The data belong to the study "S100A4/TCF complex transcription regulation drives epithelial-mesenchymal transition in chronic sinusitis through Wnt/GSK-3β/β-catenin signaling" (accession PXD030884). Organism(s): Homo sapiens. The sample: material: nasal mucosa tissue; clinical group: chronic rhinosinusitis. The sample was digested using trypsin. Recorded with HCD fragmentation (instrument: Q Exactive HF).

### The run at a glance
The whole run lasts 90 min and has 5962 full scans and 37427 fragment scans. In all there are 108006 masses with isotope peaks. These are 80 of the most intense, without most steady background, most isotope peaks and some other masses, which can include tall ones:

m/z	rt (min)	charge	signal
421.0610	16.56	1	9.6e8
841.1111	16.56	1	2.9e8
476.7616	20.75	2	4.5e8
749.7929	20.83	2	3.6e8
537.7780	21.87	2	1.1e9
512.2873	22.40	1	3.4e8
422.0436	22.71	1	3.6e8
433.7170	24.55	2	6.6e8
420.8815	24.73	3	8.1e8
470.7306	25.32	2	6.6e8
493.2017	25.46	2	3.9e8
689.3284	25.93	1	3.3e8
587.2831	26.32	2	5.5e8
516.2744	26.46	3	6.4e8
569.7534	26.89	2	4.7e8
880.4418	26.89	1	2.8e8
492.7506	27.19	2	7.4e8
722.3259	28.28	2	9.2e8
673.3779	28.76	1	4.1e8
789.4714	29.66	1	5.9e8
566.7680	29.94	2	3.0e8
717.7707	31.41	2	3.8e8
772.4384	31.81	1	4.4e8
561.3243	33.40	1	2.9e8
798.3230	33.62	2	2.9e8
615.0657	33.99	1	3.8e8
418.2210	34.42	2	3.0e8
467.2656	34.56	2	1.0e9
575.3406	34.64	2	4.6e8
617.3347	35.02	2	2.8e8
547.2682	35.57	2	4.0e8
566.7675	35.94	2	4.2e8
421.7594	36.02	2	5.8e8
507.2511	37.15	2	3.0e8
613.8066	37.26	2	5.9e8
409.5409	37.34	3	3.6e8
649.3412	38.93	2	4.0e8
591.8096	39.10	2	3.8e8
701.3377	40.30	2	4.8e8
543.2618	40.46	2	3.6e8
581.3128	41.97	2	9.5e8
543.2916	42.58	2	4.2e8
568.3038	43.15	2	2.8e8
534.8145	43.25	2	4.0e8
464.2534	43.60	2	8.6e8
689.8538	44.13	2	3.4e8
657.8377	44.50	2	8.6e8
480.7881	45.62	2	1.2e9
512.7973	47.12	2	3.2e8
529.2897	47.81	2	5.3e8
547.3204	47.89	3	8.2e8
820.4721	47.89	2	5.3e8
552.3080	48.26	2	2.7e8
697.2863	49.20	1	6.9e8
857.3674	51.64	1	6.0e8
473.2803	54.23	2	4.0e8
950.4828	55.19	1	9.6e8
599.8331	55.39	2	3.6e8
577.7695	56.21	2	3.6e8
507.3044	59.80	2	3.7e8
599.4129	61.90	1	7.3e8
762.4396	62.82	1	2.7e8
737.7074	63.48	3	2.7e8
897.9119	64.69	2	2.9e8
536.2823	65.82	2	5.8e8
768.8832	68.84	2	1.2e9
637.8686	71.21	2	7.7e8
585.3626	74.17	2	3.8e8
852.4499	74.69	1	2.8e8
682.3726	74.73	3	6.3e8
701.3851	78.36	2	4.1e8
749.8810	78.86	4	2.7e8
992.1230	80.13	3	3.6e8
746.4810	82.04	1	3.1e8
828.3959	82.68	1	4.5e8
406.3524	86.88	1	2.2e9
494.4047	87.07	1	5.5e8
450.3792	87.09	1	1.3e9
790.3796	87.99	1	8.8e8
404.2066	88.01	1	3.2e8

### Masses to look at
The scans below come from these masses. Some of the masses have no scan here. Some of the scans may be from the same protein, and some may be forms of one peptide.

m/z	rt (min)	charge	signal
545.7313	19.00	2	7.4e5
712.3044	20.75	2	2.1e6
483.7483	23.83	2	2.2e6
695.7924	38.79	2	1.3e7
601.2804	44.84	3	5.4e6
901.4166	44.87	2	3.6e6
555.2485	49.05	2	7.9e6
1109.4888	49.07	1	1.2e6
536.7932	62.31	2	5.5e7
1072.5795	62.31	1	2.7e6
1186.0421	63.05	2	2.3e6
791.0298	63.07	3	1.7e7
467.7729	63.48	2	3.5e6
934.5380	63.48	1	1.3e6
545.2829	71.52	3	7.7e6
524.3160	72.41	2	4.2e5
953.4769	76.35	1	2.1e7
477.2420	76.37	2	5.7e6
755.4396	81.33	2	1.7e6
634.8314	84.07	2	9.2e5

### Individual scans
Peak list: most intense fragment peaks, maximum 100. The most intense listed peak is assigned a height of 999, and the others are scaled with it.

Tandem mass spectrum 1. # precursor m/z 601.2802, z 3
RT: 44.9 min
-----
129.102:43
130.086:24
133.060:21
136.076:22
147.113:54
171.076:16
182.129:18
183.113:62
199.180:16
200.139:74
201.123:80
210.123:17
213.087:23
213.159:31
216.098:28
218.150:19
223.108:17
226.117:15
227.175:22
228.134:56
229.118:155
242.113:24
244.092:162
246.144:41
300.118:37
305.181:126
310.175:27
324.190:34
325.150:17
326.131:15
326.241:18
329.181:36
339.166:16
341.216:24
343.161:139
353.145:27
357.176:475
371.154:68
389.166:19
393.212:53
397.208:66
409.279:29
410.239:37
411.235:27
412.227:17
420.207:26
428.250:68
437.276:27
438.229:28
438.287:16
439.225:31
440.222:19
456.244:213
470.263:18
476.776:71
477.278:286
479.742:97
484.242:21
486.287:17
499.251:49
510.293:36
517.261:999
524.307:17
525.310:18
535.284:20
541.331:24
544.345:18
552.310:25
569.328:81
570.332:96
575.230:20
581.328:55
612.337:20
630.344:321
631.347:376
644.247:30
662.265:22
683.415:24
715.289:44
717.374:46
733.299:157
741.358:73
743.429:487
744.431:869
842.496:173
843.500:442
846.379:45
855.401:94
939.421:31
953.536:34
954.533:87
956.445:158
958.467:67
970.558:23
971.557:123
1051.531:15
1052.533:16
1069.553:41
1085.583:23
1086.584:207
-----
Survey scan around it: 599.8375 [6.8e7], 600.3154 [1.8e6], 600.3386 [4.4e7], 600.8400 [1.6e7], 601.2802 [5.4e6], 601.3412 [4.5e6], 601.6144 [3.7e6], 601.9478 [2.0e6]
Peak identities:
956.445 y8
733.299 b7
855.401 y7
741.358 y6
397.208 y3
581.328 y5
147.113 y1
846.379 b8
715.289 b7-H2O
129.102 y1-H2O
510.293 y4
939.421 y8-NH3
644.247 b6-H2O
310.175 y2
130.086 y1-NH3
662.265 b6
136.076 Imm-Y
575.230 b5
1052.533 y9-H2O iso1
171.076 b3-H2O 2+
1051.531 y9-H2O
226.117 b2-H2O
Candidate: DKDTDSAITNC[Carbamidomethyl]ALSYK
Posterior probability: 0.90
Protein: Tenascin (TNC, P24821)

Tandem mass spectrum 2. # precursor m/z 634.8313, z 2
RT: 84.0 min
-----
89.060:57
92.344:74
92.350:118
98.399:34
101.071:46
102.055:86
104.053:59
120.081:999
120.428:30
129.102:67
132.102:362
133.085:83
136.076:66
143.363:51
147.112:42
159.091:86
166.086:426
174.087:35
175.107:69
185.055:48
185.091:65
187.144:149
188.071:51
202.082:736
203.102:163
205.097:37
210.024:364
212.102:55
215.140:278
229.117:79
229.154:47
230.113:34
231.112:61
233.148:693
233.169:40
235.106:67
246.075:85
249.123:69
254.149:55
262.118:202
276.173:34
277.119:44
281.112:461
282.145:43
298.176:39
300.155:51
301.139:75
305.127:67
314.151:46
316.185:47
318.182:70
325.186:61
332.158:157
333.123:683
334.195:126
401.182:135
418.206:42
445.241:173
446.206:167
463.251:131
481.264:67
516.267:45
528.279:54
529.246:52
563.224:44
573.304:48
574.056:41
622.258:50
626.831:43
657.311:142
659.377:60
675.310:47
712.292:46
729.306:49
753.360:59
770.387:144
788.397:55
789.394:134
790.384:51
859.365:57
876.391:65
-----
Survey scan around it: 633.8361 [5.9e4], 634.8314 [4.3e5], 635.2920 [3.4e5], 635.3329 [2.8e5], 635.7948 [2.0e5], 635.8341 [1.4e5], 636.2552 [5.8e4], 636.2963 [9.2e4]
Peak identities:
120.081 Imm-F
202.082 b2
233.148 y2
333.123 b3
132.102 y1
215.140 y2-H2O
446.206 b4
203.102 int. TT
770.387 b7-H2O
657.311 b6-H2O
463.251 y4-H2O
334.195 y3
249.123 int. FT
175.107 int. TT-CO
481.264 y4
305.127 a3
185.091 int. TT-H2O
231.112 int. FT-H2O
104.053 Imm-M
788.397 b7
212.102 int. QT-H2O
185.055 b2-NH3
316.185 y3-H2O
675.310 b6
101.071 Imm-Q
174.087 a2
230.113 int. QT
Candidate: SNMIQTIFTTI
Posterior probability: 0.99
Protein: Tenascin (TNC, P24821)

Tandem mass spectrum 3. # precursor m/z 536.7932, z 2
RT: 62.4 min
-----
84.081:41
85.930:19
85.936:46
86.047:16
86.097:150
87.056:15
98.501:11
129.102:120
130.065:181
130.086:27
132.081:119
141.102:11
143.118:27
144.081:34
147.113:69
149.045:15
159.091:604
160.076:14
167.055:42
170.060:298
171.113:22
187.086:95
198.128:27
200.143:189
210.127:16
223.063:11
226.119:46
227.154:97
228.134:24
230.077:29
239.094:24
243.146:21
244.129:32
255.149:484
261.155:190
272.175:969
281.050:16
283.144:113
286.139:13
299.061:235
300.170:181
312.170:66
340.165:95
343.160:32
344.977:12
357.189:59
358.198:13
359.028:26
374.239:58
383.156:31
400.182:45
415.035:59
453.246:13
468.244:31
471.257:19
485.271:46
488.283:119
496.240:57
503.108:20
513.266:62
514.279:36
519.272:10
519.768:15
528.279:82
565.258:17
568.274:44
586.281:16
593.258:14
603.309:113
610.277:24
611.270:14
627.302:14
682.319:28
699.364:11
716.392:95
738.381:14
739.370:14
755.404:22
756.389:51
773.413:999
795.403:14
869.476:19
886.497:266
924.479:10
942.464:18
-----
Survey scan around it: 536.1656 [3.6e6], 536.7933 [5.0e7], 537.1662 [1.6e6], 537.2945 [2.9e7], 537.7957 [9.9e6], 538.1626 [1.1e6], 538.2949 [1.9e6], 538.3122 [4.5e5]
Peak identities:
773.413 y7
272.175 a2
159.091 Imm-W
886.497 y8
261.155 y2
300.170 b2
86.097 Imm-L/I
129.102 y1-H2O
488.283 y4
603.309 y5
716.392 y6
528.279 precursor-NH3 2+
147.113 y1
357.189 b3
374.239 y3
756.389 y7-NH3
400.182 int. GLDN
84.081 Imm-K-NH3
343.160 int. LDN
244.129 y2-NH3
230.077 int. DN
682.319 b6-NH3
130.086 y1-NH3
143.118 int. LG-CO
228.134 int. NL
755.404 y7-H2O
171.113 int. LG
243.146 y2-H2O
471.257 y4-NH3
869.476 y8-NH3
586.281 y5-NH3
87.056 Imm-N
795.403 b7-NH3
286.139 int. GLD
699.364 y6-NH3
Candidate: WLGLDNLNK
Posterior probability: 0.99
Protein: Tenascin (TNC, P24821)

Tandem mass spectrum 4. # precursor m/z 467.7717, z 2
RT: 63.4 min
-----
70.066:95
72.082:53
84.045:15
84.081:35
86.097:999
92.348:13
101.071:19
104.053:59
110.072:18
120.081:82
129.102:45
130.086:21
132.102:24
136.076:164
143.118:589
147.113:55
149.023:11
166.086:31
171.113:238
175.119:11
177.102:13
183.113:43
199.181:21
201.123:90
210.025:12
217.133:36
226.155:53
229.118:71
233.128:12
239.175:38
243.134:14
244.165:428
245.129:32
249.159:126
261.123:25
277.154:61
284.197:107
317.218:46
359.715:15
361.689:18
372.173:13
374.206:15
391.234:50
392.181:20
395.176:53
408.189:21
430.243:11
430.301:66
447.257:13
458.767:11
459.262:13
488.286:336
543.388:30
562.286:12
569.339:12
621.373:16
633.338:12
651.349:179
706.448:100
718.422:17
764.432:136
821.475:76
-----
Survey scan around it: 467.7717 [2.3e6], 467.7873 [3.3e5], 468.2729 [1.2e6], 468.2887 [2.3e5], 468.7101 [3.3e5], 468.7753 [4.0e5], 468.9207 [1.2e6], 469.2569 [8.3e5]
Peak identities:
86.097 Imm-L/I
143.118 a2
244.165 y2
488.286 y4
171.113 b2
651.349 y5
136.076 Imm-Y
764.432 y6
249.159 int. LY-CO
284.197 b3
70.066 Imm-P
120.081 Imm-F
277.154 int. LY
147.113 y1
226.155 y2-H2O
391.234 y3
129.102 y1-H2O
217.133 int. PF-CO
84.081 Imm-K-NH3
245.129 int. PF
261.123 int. YP
408.189 int. YPF
130.086 y1-NH3
374.206 y3-NH3
447.257 b4
459.262 precursor-NH3 2+
233.128 int. YP-CO
458.767 precursor-H2O 2+
Candidate: GLLYPFPK
Posterior probability: 0.99
Protein: Tenascin (TNC, P24821)

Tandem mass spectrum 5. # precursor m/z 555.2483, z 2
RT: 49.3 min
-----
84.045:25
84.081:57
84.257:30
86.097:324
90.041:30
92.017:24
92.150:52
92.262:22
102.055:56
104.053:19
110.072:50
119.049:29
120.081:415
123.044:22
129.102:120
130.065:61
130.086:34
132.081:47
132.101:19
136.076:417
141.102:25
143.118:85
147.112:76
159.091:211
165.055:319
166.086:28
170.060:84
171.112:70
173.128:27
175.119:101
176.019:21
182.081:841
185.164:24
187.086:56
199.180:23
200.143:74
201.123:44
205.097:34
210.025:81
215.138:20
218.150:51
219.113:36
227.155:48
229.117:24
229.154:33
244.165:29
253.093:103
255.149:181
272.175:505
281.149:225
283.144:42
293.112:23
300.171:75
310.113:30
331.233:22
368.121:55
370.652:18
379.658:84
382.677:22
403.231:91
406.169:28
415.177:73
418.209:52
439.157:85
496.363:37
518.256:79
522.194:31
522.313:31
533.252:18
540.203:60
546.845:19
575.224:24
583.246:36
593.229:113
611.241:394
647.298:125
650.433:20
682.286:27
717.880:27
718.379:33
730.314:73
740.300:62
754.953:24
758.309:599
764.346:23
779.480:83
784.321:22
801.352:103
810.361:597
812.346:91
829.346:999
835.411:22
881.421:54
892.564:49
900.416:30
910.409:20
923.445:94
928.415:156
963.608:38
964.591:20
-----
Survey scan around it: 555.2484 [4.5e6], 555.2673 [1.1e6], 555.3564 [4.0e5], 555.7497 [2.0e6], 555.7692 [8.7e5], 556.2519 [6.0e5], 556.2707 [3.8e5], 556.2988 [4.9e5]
Peak identities:
829.346 b8
182.081 y1
758.309 b7
136.076 Imm-Y
120.081 Imm-F
611.241 b6
281.149 y2
928.415 b9
593.229 b6-H2O
253.093 b2
801.352 a8
439.157 b4
143.118 int. AV-CO
379.658 b7 2+
730.314 a7
415.177 b8 2+
171.112 int. AV
740.300 b7-H2O
540.203 b5
102.055 Imm-E
110.072 Imm-H
583.246 a6
219.113 int. AF
522.194 b5-H2O
310.113 b3
900.416 a9
406.169 b8-H2O 2+
84.045 Imm-E-H2O
910.409 b9-H2O
370.652 b7-H2O 2+
Candidate: DHGETAFAVY
Posterior probability: 0.99
Protein: Tenascin (TNC, P24821)

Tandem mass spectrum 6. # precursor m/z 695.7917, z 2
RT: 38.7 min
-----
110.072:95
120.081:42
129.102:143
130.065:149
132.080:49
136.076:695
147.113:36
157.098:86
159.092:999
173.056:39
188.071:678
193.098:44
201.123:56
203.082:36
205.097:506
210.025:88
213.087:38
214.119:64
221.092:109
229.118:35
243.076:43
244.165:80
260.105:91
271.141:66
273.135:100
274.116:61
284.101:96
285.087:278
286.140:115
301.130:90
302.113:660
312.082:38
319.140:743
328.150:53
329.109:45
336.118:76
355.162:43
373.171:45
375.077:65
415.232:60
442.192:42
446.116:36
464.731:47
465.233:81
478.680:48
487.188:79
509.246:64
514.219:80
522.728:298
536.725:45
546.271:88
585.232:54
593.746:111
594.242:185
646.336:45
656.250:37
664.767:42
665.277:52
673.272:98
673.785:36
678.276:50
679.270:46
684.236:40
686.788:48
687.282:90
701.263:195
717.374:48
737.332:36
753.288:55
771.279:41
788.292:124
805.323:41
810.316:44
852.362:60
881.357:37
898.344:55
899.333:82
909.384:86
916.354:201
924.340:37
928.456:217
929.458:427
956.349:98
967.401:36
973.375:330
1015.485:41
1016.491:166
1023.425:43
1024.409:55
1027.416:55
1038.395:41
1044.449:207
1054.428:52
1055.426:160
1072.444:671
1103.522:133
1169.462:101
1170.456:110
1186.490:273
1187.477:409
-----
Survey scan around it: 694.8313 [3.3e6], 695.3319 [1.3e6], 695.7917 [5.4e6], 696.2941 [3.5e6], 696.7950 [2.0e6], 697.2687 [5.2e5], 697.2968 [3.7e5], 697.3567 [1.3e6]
Peak identities:
159.092 Imm-W
319.140 y2
136.076 Imm-Y
1072.444 b10
302.113 y2-NH3
205.097 y1
973.375 b9
1186.490 b11
1044.449 a10
916.354 b8
701.263 b6
1055.426 b10-NH3
129.102 int. GV-CO
788.292 b7
593.746 b11 2+
1170.456 b11-NH3 iso1
221.092 b2
1169.462 b11-NH3
956.349 b9-NH3
673.272 a6
110.072 Imm-H
301.130 y2-H2O
687.282 precursor-NH3 2+
157.098 int. GV
899.333 b8-NH3
487.188 b9 2+
336.118 b3
271.141 int. GVN
214.119 int. VN
898.344 b8-H2O
585.232 b11-NH3 2+
1054.428 b10-H2O
686.788 precursor-H2O 2+
478.680 b9-NH3 2+
536.725 b10 2+
193.098 a2
684.236 b6-NH3
173.056 int. GD
203.082 b2-H2O
Candidate: YGDNNHSQGVNW
Posterior probability: 0.99
Protein: Tenascin (TNC, P24821)

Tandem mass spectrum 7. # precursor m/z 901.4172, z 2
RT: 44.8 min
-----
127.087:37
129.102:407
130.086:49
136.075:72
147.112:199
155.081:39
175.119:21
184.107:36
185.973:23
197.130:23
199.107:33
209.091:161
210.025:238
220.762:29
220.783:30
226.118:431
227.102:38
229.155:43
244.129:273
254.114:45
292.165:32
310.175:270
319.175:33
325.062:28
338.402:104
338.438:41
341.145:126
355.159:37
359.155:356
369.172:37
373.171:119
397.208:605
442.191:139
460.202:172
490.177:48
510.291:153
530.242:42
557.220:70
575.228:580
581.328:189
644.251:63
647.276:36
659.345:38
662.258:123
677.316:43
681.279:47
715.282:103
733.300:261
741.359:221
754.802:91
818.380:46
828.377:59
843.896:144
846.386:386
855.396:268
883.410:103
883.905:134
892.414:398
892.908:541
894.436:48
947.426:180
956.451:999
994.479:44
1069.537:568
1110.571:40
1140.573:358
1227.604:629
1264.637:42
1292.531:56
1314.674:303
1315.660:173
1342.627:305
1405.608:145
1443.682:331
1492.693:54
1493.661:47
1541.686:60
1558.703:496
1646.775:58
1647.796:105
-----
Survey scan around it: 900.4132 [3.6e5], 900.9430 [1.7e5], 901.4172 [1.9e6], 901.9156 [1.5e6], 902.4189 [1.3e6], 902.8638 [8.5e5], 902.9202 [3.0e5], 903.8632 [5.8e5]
Same neutral mass as scan 1, in a different charge state and at about the same time. Recurring here: that scan's y1, y2, y3, y4, y5, y6, y7 and y8.
Peak identities:
956.451 y8
1227.604 y11
397.208 y3
575.228 b5
1069.537 y9
892.908 precursor-NH3 2+
1558.703 y14
226.118 b2-H2O
129.102 y1-H2O
892.414 precursor-H2O 2+
846.386 b8
1140.573 y10
359.155 b3
1443.682 y13
1342.627 y12
244.129 b2
310.175 y2
855.396 y7
733.300 b7
741.359 y6
147.112 y1
581.328 y5
947.426 b9
460.202 b4
510.291 y4
1405.608 b13
843.896 y15 2+
442.191 b4-H2O
341.145 b3-H2O
662.258 b6
715.282 b7-H2O
136.075 Imm-Y
557.220 b5-H2O
644.251 b6-H2O
1541.686 y14-NH3
1292.531 b12
130.086 y1-NH3
227.102 b2-NH3
292.165 y2-H2O
Candidate: DKDTDSAITNC[Carbamidomethyl]ALSYK
Posterior probability: 0.99
Protein: Tenascin (TNC, P24821)

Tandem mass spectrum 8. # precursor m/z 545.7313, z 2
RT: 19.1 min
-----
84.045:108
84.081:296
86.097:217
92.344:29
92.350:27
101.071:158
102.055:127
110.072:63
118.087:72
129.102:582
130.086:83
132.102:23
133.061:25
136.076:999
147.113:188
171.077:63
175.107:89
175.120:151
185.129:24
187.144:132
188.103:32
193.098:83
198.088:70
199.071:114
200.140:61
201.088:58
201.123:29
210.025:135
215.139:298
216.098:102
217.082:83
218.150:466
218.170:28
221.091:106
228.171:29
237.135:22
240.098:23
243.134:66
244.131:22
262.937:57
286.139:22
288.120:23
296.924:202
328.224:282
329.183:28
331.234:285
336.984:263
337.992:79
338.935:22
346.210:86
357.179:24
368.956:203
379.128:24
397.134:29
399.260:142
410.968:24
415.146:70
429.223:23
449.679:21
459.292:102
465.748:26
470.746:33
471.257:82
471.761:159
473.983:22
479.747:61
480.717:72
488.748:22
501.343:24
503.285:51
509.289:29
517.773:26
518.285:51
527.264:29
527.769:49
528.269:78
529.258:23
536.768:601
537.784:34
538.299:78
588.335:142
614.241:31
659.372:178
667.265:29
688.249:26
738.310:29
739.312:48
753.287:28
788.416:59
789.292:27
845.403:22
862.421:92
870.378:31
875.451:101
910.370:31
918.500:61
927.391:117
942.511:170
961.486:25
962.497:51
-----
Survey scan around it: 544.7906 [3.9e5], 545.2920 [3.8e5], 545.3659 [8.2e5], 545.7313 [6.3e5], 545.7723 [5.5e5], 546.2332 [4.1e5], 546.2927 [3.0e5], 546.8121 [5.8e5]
Peak identities:
136.076 Imm-Y
101.071 Imm-Q
927.391 y9
84.045 Imm-Q-NH3
221.091 b2
175.107 y2
193.098 a2
118.087 y1
110.072 Imm-H
870.378 y8
910.370 y9-NH3
527.264 y5
738.310 y7-NH3
286.139 y3-NH3
449.679 b8-H2O 2+
Candidate: YGDNNHSQGV
Posterior probability: 0.55
Protein: Tenascin (TNC, P24821), if the peptide is right

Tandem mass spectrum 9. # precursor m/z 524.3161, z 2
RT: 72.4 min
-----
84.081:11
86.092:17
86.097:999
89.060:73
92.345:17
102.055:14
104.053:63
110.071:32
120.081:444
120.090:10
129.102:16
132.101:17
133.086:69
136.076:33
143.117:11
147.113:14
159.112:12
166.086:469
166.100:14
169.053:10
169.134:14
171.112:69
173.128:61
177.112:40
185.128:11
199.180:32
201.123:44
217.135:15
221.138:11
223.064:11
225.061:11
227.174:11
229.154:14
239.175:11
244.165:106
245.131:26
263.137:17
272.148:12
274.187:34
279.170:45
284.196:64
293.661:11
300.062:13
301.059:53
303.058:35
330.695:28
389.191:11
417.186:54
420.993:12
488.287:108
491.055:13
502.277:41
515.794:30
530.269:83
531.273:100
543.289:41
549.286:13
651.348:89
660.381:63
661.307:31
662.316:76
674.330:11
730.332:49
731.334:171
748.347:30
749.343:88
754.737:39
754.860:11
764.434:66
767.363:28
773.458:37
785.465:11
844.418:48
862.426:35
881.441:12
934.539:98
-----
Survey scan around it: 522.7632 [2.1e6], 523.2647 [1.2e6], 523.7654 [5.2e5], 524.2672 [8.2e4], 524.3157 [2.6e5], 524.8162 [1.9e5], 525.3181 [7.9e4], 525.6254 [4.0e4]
Compared with scan 4, the neutral mass is about 113.09 Da heavier. Recurring here: that scan's y1, y2, y4, y5 and y6. Shifted by that mass: scan 4's b2 to 284.196 (b3 here).
Peak identities:
86.097 Imm-L/I
120.081 Imm-F
488.287 y4
244.165 y2
934.539 y8
651.348 y5
171.112 b2
764.434 y6
284.196 b3
136.076 Imm-Y
199.180 int. LL-CO
515.794 precursor-NH3 2+
129.102 y1-H2O
147.113 y1
227.174 int. LL
84.081 Imm-K-NH3
143.117 a2
Candidate: IGLLYPFPK
Posterior probability: 0.99
Protein: Tenascin (TNC, P24821)

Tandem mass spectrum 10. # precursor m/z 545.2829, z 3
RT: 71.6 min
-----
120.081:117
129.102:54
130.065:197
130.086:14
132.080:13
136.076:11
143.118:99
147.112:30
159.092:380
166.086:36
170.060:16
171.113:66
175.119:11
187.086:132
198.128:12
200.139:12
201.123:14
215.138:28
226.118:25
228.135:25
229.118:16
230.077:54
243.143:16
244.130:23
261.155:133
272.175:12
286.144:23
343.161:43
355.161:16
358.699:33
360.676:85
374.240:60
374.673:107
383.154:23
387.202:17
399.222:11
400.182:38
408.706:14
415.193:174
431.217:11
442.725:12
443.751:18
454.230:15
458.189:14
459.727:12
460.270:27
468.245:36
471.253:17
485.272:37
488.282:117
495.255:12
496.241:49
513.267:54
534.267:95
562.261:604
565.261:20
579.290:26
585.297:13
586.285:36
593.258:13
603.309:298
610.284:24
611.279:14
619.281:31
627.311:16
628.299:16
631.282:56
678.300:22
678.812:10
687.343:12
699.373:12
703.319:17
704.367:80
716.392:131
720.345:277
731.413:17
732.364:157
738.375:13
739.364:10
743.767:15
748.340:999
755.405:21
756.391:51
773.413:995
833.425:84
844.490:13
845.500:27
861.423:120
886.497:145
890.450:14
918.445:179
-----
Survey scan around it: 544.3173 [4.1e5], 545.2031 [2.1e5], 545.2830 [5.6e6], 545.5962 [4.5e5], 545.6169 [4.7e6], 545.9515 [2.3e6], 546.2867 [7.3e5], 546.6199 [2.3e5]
Compared with scan 3, the neutral mass is about 561.26 Da heavier. Shared peaks include that scan's y1, y2, y3, y4, y5, y6, y7 and y8. Shifted by that mass: that scan's b2 to 861.423 (b6 here), b3 to 918.445 (b7 here).
Peak identities:
748.340 b5
773.413 y7
562.261 b4
159.092 Imm-W
603.309 y5
720.345 a5
918.445 b7
415.193 b3
886.497 y8
261.155 y2
716.392 y6
861.423 b6
120.081 Imm-F
488.282 y4
374.673 b5 2+
143.118 int. LG-CO
534.267 a4
833.425 a6
171.113 int. LG
374.240 y3
230.077 int. DN
129.102 y1-H2O
756.391 y7-NH3
343.161 int. LDN
400.182 int. GLDN
586.285 y5-NH3
358.699 y6 2+
147.112 y1
228.135 int. NL
244.130 y2-NH3
755.405 y7-H2O
443.751 y8 2+
471.253 y4-NH3
387.202 a3
229.118 int. LD
243.143 y2-H2O
130.086 y1-NH3
890.450 a7
201.123 int. LD-CO
585.297 y5-H2O
699.373 y6-NH3
459.727 b7 2+
200.139 int. NL-CO
687.343 b11 2+
431.217 b6 2+
399.222 int. LGLD
739.364 y12 2+
Candidate: REEFWLGLDNLNK
Posterior probability: 0.99
Protein: Tenascin (TNC, P24821)

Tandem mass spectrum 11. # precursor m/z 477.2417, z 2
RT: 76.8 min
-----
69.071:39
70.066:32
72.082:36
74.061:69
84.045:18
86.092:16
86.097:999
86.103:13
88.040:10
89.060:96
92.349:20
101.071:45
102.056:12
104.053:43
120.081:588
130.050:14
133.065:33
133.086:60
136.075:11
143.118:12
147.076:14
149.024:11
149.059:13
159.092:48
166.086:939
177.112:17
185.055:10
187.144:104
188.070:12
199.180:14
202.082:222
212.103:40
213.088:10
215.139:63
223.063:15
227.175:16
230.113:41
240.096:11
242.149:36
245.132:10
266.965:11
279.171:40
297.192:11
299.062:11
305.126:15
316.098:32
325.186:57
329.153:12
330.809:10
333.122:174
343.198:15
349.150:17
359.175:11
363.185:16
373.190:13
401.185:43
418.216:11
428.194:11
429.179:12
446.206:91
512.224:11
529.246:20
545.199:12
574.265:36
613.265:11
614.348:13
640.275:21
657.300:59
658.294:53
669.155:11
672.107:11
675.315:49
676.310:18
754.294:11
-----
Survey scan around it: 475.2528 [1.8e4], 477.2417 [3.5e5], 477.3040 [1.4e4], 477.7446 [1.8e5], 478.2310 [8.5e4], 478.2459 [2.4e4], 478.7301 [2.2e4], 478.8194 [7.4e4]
Relative to scan 2, this peptide measures about 315.18 Da lighter. The peaks in common include that scan's b2, b3, b4 and b6. Shifted by that mass: that scan's y4 to 166.086 (y1 here).
Peak identities:
86.097 Imm-L/I
166.086 y1
120.081 Imm-F
202.082 b2
333.122 b3
187.144 int. TI-CO
446.206 b4
74.061 Imm-T
215.139 int. TI
657.300 b6-H2O
325.186 int. IQT-H2O
675.315 b6
101.071 Imm-Q
104.053 Imm-M
230.113 int. QT
279.171 y2
212.103 int. QT-H2O
242.149 int. IQ
574.265 b5
316.098 b3-NH3
84.045 Imm-Q-NH3
305.126 a3
343.198 int. IQT
373.190 int. MIQ
429.179 b4-NH3
428.194 b4-H2O
359.175 int. NMI
185.055 b2-NH3
245.132 int. MI
Candidate: SNMIQTIF
Posterior probability: 0.99
Protein: Tenascin (TNC, P24821)

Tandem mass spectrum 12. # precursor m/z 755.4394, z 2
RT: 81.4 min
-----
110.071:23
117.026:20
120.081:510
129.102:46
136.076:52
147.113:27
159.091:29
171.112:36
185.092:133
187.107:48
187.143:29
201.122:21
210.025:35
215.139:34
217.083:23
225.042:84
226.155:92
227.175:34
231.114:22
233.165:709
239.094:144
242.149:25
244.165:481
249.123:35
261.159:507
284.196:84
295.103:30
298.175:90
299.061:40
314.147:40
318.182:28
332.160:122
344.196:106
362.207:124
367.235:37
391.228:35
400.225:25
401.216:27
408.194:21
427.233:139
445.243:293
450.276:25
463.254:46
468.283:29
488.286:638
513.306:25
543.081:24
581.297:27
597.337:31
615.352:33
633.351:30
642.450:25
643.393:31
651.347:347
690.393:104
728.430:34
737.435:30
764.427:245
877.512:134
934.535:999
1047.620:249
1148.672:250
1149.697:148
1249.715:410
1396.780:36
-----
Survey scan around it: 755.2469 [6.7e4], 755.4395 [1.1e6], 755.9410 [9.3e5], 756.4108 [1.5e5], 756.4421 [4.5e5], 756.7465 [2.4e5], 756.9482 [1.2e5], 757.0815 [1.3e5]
Relative to scan 9, the neutral mass is about 462.25 Da heavier. Recurring here: scan 9's y1, y2, y4, y5, y6 and y8.
Peak identities:
934.535 y8
233.165 a2
488.286 y4
120.081 Imm-F
261.159 b2
244.165 y2
1249.715 y11
651.347 y5
445.243 b4-H2O
1148.672 y10
1047.620 y9
764.427 y6
877.512 y7
362.207 b3
344.196 b3-H2O
226.155 y2-H2O
284.196 int. IGL
136.076 Imm-Y
129.102 y1-H2O
463.254 b4
171.112 int. IG
1396.780 y12
249.123 int. FT
391.228 y3
227.175 int. LL
728.430 b7-H2O
215.139 int. TI
615.352 b6-H2O
187.143 int. TI-CO
147.113 y1
231.114 int. FT-H2O
Candidate: IFTTIGLLYPFPK
Posterior probability: 0.99
Protein: Tenascin (TNC, P24821)

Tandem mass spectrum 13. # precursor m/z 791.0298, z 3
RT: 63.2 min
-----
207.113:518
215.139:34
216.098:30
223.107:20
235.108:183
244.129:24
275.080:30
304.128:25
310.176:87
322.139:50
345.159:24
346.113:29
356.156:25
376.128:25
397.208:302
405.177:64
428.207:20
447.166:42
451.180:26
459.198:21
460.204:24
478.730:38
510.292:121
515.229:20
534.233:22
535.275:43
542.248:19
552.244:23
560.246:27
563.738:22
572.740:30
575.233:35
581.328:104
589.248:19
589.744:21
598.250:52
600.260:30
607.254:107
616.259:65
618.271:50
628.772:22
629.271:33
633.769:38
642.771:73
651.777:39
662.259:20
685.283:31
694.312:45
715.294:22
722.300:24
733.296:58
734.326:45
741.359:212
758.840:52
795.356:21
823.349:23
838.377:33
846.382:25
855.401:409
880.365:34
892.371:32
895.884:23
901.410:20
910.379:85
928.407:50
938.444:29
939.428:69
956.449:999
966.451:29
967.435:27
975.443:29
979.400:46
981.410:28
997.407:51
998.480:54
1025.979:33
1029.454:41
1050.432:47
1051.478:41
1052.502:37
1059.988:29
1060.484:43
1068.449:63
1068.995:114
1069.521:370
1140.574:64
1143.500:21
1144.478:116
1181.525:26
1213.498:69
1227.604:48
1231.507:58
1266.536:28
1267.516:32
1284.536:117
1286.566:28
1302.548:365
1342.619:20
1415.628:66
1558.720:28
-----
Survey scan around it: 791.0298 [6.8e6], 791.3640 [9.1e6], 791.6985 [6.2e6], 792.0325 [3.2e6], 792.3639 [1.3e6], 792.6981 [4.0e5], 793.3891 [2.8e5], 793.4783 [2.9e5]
Compared with scan 7, this peptide measures about 569.25 Da heavier. The peaks in common include scan 7's y6, y7, y8, y9, y10, y11, y12 and y14. Moved by the same mass: scan 7's b3 to 928.407 (b8 here), b4 to 1029.454 (b9 here), b5 to 1144.478 (b10 here), b6 to 1231.507 (b11 here), b7 to 1302.548 (b12 here).
Peak identities:
956.449 y8
207.113 a2
855.401 y7
1069.521 y9
1302.548 b12
397.208 y3
741.359 y6
235.108 b2
510.292 y4
1284.536 b12-H2O
1144.478 b10
1068.995 y19 2+
607.254 b11-H2O 2+
581.328 y5
310.176 y2
642.771 b12-H2O 2+
1213.498 b11-H2O
939.428 y8-NH3
1415.628 b13
616.259 b11 2+
1140.574 y10
405.177 b4-H2O
1231.507 b11
758.840 b14 2+
322.139 b3
928.407 b8
1227.604 y11
535.275 y9 2+
1060.484 y19-NH3 2+
447.166 int. TNC[Carbamidomethyl]A
1029.454 b9
651.777 b12 2+
478.730 y8 2+
1052.502 y9-NH3
215.139 int. IT
838.377 y7-NH3
685.283 b6
572.740 b10 2+
216.098 int. TN
275.080 int. NC[Carbamidomethyl]
1059.988 y19-H2O 2+
938.444 y8-H2O
1558.720 y14
451.180 int. STFD
304.128 b3-H2O
376.128 int. TNC[Carbamidomethyl]
345.159 int. C[Carbamidomethyl]AL
244.129 int. DK
460.204 int. DKDT
552.244 b5-H2O
895.884 b16 2+
563.738 b10-H2O 2+
459.198 int. NC[Carbamidomethyl]AL
515.229 b9 2+
428.207 y7 2+
1342.619 y12
901.410 y16 2+
Candidate: SFSTFDKDTDSAITNC[Carbamidomethyl]ALSYK
Posterior probability: 0.99
Protein: Tenascin (TNC, P24821)

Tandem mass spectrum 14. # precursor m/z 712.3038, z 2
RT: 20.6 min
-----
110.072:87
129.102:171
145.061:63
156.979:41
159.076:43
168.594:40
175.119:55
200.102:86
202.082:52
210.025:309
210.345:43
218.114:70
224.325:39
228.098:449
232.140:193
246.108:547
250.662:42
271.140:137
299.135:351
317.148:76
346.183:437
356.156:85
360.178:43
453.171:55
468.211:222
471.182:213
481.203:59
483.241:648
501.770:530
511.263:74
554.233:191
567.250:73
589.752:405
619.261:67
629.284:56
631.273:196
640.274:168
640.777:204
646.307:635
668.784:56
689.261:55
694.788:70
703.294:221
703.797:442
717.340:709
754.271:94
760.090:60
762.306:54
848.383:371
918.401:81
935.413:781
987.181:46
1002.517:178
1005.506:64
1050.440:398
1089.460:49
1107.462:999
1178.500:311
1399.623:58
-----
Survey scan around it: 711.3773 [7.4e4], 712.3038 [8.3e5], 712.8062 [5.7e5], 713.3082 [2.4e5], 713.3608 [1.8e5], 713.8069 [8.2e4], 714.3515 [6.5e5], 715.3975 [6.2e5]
Peak identities:
1107.462 y10
935.413 y8
717.340 y6
483.241 y4
646.307 y5
246.108 b3
228.098 b3-H2O
703.797 precursor-NH3 2+
346.183 y3
589.752 y11 2+
1050.440 y9
848.383 y7
299.135 b4-H2O
1178.500 y11
468.211 y8 2+
703.294 precursor-H2O 2+
471.182 b6-H2O
640.777 y12 2+ iso1
631.273 y12-H2O 2+
232.140 y2
554.233 y10 2+
640.274 y12 2+
110.072 Imm-H
356.156 b5-H2O
317.148 b4
218.114 a3
145.061 b2
629.284 y5-NH3
668.784 y13 2+
689.261 b8-H2O
175.119 y1
1089.460 y10-H2O
159.076 int. GT
Candidate: SGTAGDSMAYHNGR
Posterior probability: 0.99
Protein: Tenascin (TNC, P24821)

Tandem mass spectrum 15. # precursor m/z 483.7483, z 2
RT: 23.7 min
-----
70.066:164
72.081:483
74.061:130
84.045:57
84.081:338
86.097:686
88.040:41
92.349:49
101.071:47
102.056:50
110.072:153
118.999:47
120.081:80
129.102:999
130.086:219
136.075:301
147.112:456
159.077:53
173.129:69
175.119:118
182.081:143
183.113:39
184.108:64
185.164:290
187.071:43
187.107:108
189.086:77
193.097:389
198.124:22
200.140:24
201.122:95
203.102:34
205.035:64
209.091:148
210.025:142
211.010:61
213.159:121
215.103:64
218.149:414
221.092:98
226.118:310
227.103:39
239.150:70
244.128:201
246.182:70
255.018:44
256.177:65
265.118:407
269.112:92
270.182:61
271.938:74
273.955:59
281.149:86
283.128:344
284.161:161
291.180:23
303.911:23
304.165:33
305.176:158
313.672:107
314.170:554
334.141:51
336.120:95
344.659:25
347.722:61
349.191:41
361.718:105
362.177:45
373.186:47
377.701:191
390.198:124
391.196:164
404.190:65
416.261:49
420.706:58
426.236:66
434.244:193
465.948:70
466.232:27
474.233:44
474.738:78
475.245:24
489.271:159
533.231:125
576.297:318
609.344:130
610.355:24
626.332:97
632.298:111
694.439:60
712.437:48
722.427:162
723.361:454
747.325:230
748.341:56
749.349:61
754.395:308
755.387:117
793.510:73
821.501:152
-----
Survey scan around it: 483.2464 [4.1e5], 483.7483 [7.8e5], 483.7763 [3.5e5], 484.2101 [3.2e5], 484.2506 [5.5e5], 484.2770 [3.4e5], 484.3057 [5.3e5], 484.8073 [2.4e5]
Peak identities:
129.102 y1-H2O
72.081 Imm-V
147.112 y1
723.361 y7
218.149 y2
84.081 Imm-K-NH3
576.297 y6
226.118 b2-H2O
130.086 y1-NH3
244.128 b2
391.196 b3
489.271 y5
390.198 y4
201.122 y2-NH3
120.081 Imm-F
474.738 precursor-H2O 2+
426.236 y8 2+
749.349 b7
373.186 b3-H2O
88.040 a1
227.103 b2-NH3
200.140 y2-H2O
Candidate: DKFSVGDAK
Posterior probability: 0.99
Protein: Tenascin (TNC, P24821)

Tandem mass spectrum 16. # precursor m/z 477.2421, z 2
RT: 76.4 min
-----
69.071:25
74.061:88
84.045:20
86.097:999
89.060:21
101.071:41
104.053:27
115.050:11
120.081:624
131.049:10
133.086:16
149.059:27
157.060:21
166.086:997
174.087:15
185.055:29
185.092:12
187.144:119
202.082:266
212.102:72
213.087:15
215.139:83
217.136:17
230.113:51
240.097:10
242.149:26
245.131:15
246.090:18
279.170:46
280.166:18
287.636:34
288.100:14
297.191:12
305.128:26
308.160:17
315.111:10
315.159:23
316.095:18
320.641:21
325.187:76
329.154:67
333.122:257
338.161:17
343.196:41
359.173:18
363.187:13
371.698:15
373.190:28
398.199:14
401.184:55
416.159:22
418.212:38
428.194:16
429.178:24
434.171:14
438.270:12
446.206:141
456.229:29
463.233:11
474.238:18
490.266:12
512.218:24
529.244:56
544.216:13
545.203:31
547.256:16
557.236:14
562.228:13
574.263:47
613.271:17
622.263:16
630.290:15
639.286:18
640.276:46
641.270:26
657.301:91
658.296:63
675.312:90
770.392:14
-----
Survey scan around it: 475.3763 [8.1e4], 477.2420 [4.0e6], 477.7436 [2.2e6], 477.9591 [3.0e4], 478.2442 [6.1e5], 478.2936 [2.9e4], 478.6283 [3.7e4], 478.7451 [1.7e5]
The same precursor as scan 11 and at about the same time. Shared peaks include that scan's b2, b3, b4, b5, b6, y1 and y2.
Peak identities:
86.097 Imm-L/I
166.086 y1
120.081 Imm-F
202.082 b2
333.122 b3
446.206 b4
187.144 int. TI-CO
657.301 b6-H2O
675.312 b6
74.061 Imm-T
215.139 int. TI
325.187 int. IQT-H2O
212.102 int. QT-H2O
230.113 int. QT
574.263 b5
279.170 y2
101.071 Imm-Q
343.196 int. IQT
418.212 a4
185.055 b2-NH3
373.190 int. MIQ
104.053 Imm-M
305.128 a3
242.149 int. IQ
429.178 b4-NH3
84.045 Imm-Q-NH3
474.238 int. MIQT
359.173 int. NMI
316.095 b3-NH3
246.090 int. NM
217.136 int. MI-CO
428.194 b4-H2O
245.131 int. MI
174.087 a2
557.236 b5-NH3
770.392 b7-H2O
490.266 y4-H2O
315.111 b3-H2O
Candidate: SNMIQTIF
Posterior probability: 0.99
Protein: Tenascin (TNC, P24821)

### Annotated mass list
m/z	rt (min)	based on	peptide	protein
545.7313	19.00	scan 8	YGDNNHSQGV (uncertain)	TNC, if the peptide is right
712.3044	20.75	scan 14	SGTAGDSMAYHNGR	TNC
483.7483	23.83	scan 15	DKFSVGDAK	TNC
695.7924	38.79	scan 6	YGDNNHSQGVNW	TNC
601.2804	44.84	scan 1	DKDTDSAITNC[Carbamidomethyl]ALSYK	TNC
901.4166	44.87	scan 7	DKDTDSAITNC[Carbamidomethyl]ALSYK	TNC
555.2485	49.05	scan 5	DHGETAFAVY	TNC
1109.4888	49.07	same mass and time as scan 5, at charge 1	DHGETAFAVY	TNC
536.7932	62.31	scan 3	WLGLDNLNK	TNC
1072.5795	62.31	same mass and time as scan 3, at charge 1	WLGLDNLNK	TNC
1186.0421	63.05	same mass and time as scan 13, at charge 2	SFSTFDKDTDSAITNC[Carbamidomethyl]ALSYK	TNC
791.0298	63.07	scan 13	SFSTFDKDTDSAITNC[Carbamidomethyl]ALSYK	TNC
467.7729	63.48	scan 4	GLLYPFPK	TNC
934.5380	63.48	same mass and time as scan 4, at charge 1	GLLYPFPK	TNC
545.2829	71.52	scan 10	REEFWLGLDNLNK	TNC
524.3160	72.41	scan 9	IGLLYPFPK	TNC
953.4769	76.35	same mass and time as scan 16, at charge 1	SNMIQTIF	TNC
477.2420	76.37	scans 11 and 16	SNMIQTIF	TNC
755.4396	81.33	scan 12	IFTTIGLLYPFPK	TNC
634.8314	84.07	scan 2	SNMIQTIFTTI	TNC

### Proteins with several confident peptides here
- Scans 1, 2, 3, 4, 5, 6, 7, 9, 10, 11, 12, 13, 14, 15 and 16: 13 peptides of Tenascin (TNC, P24821). These scans cover residues 1964-1982, 2051-2063, 2078-2096, 2107-2141 and 2158-2169 of its 2201 residues. Scan 8 may belong here too.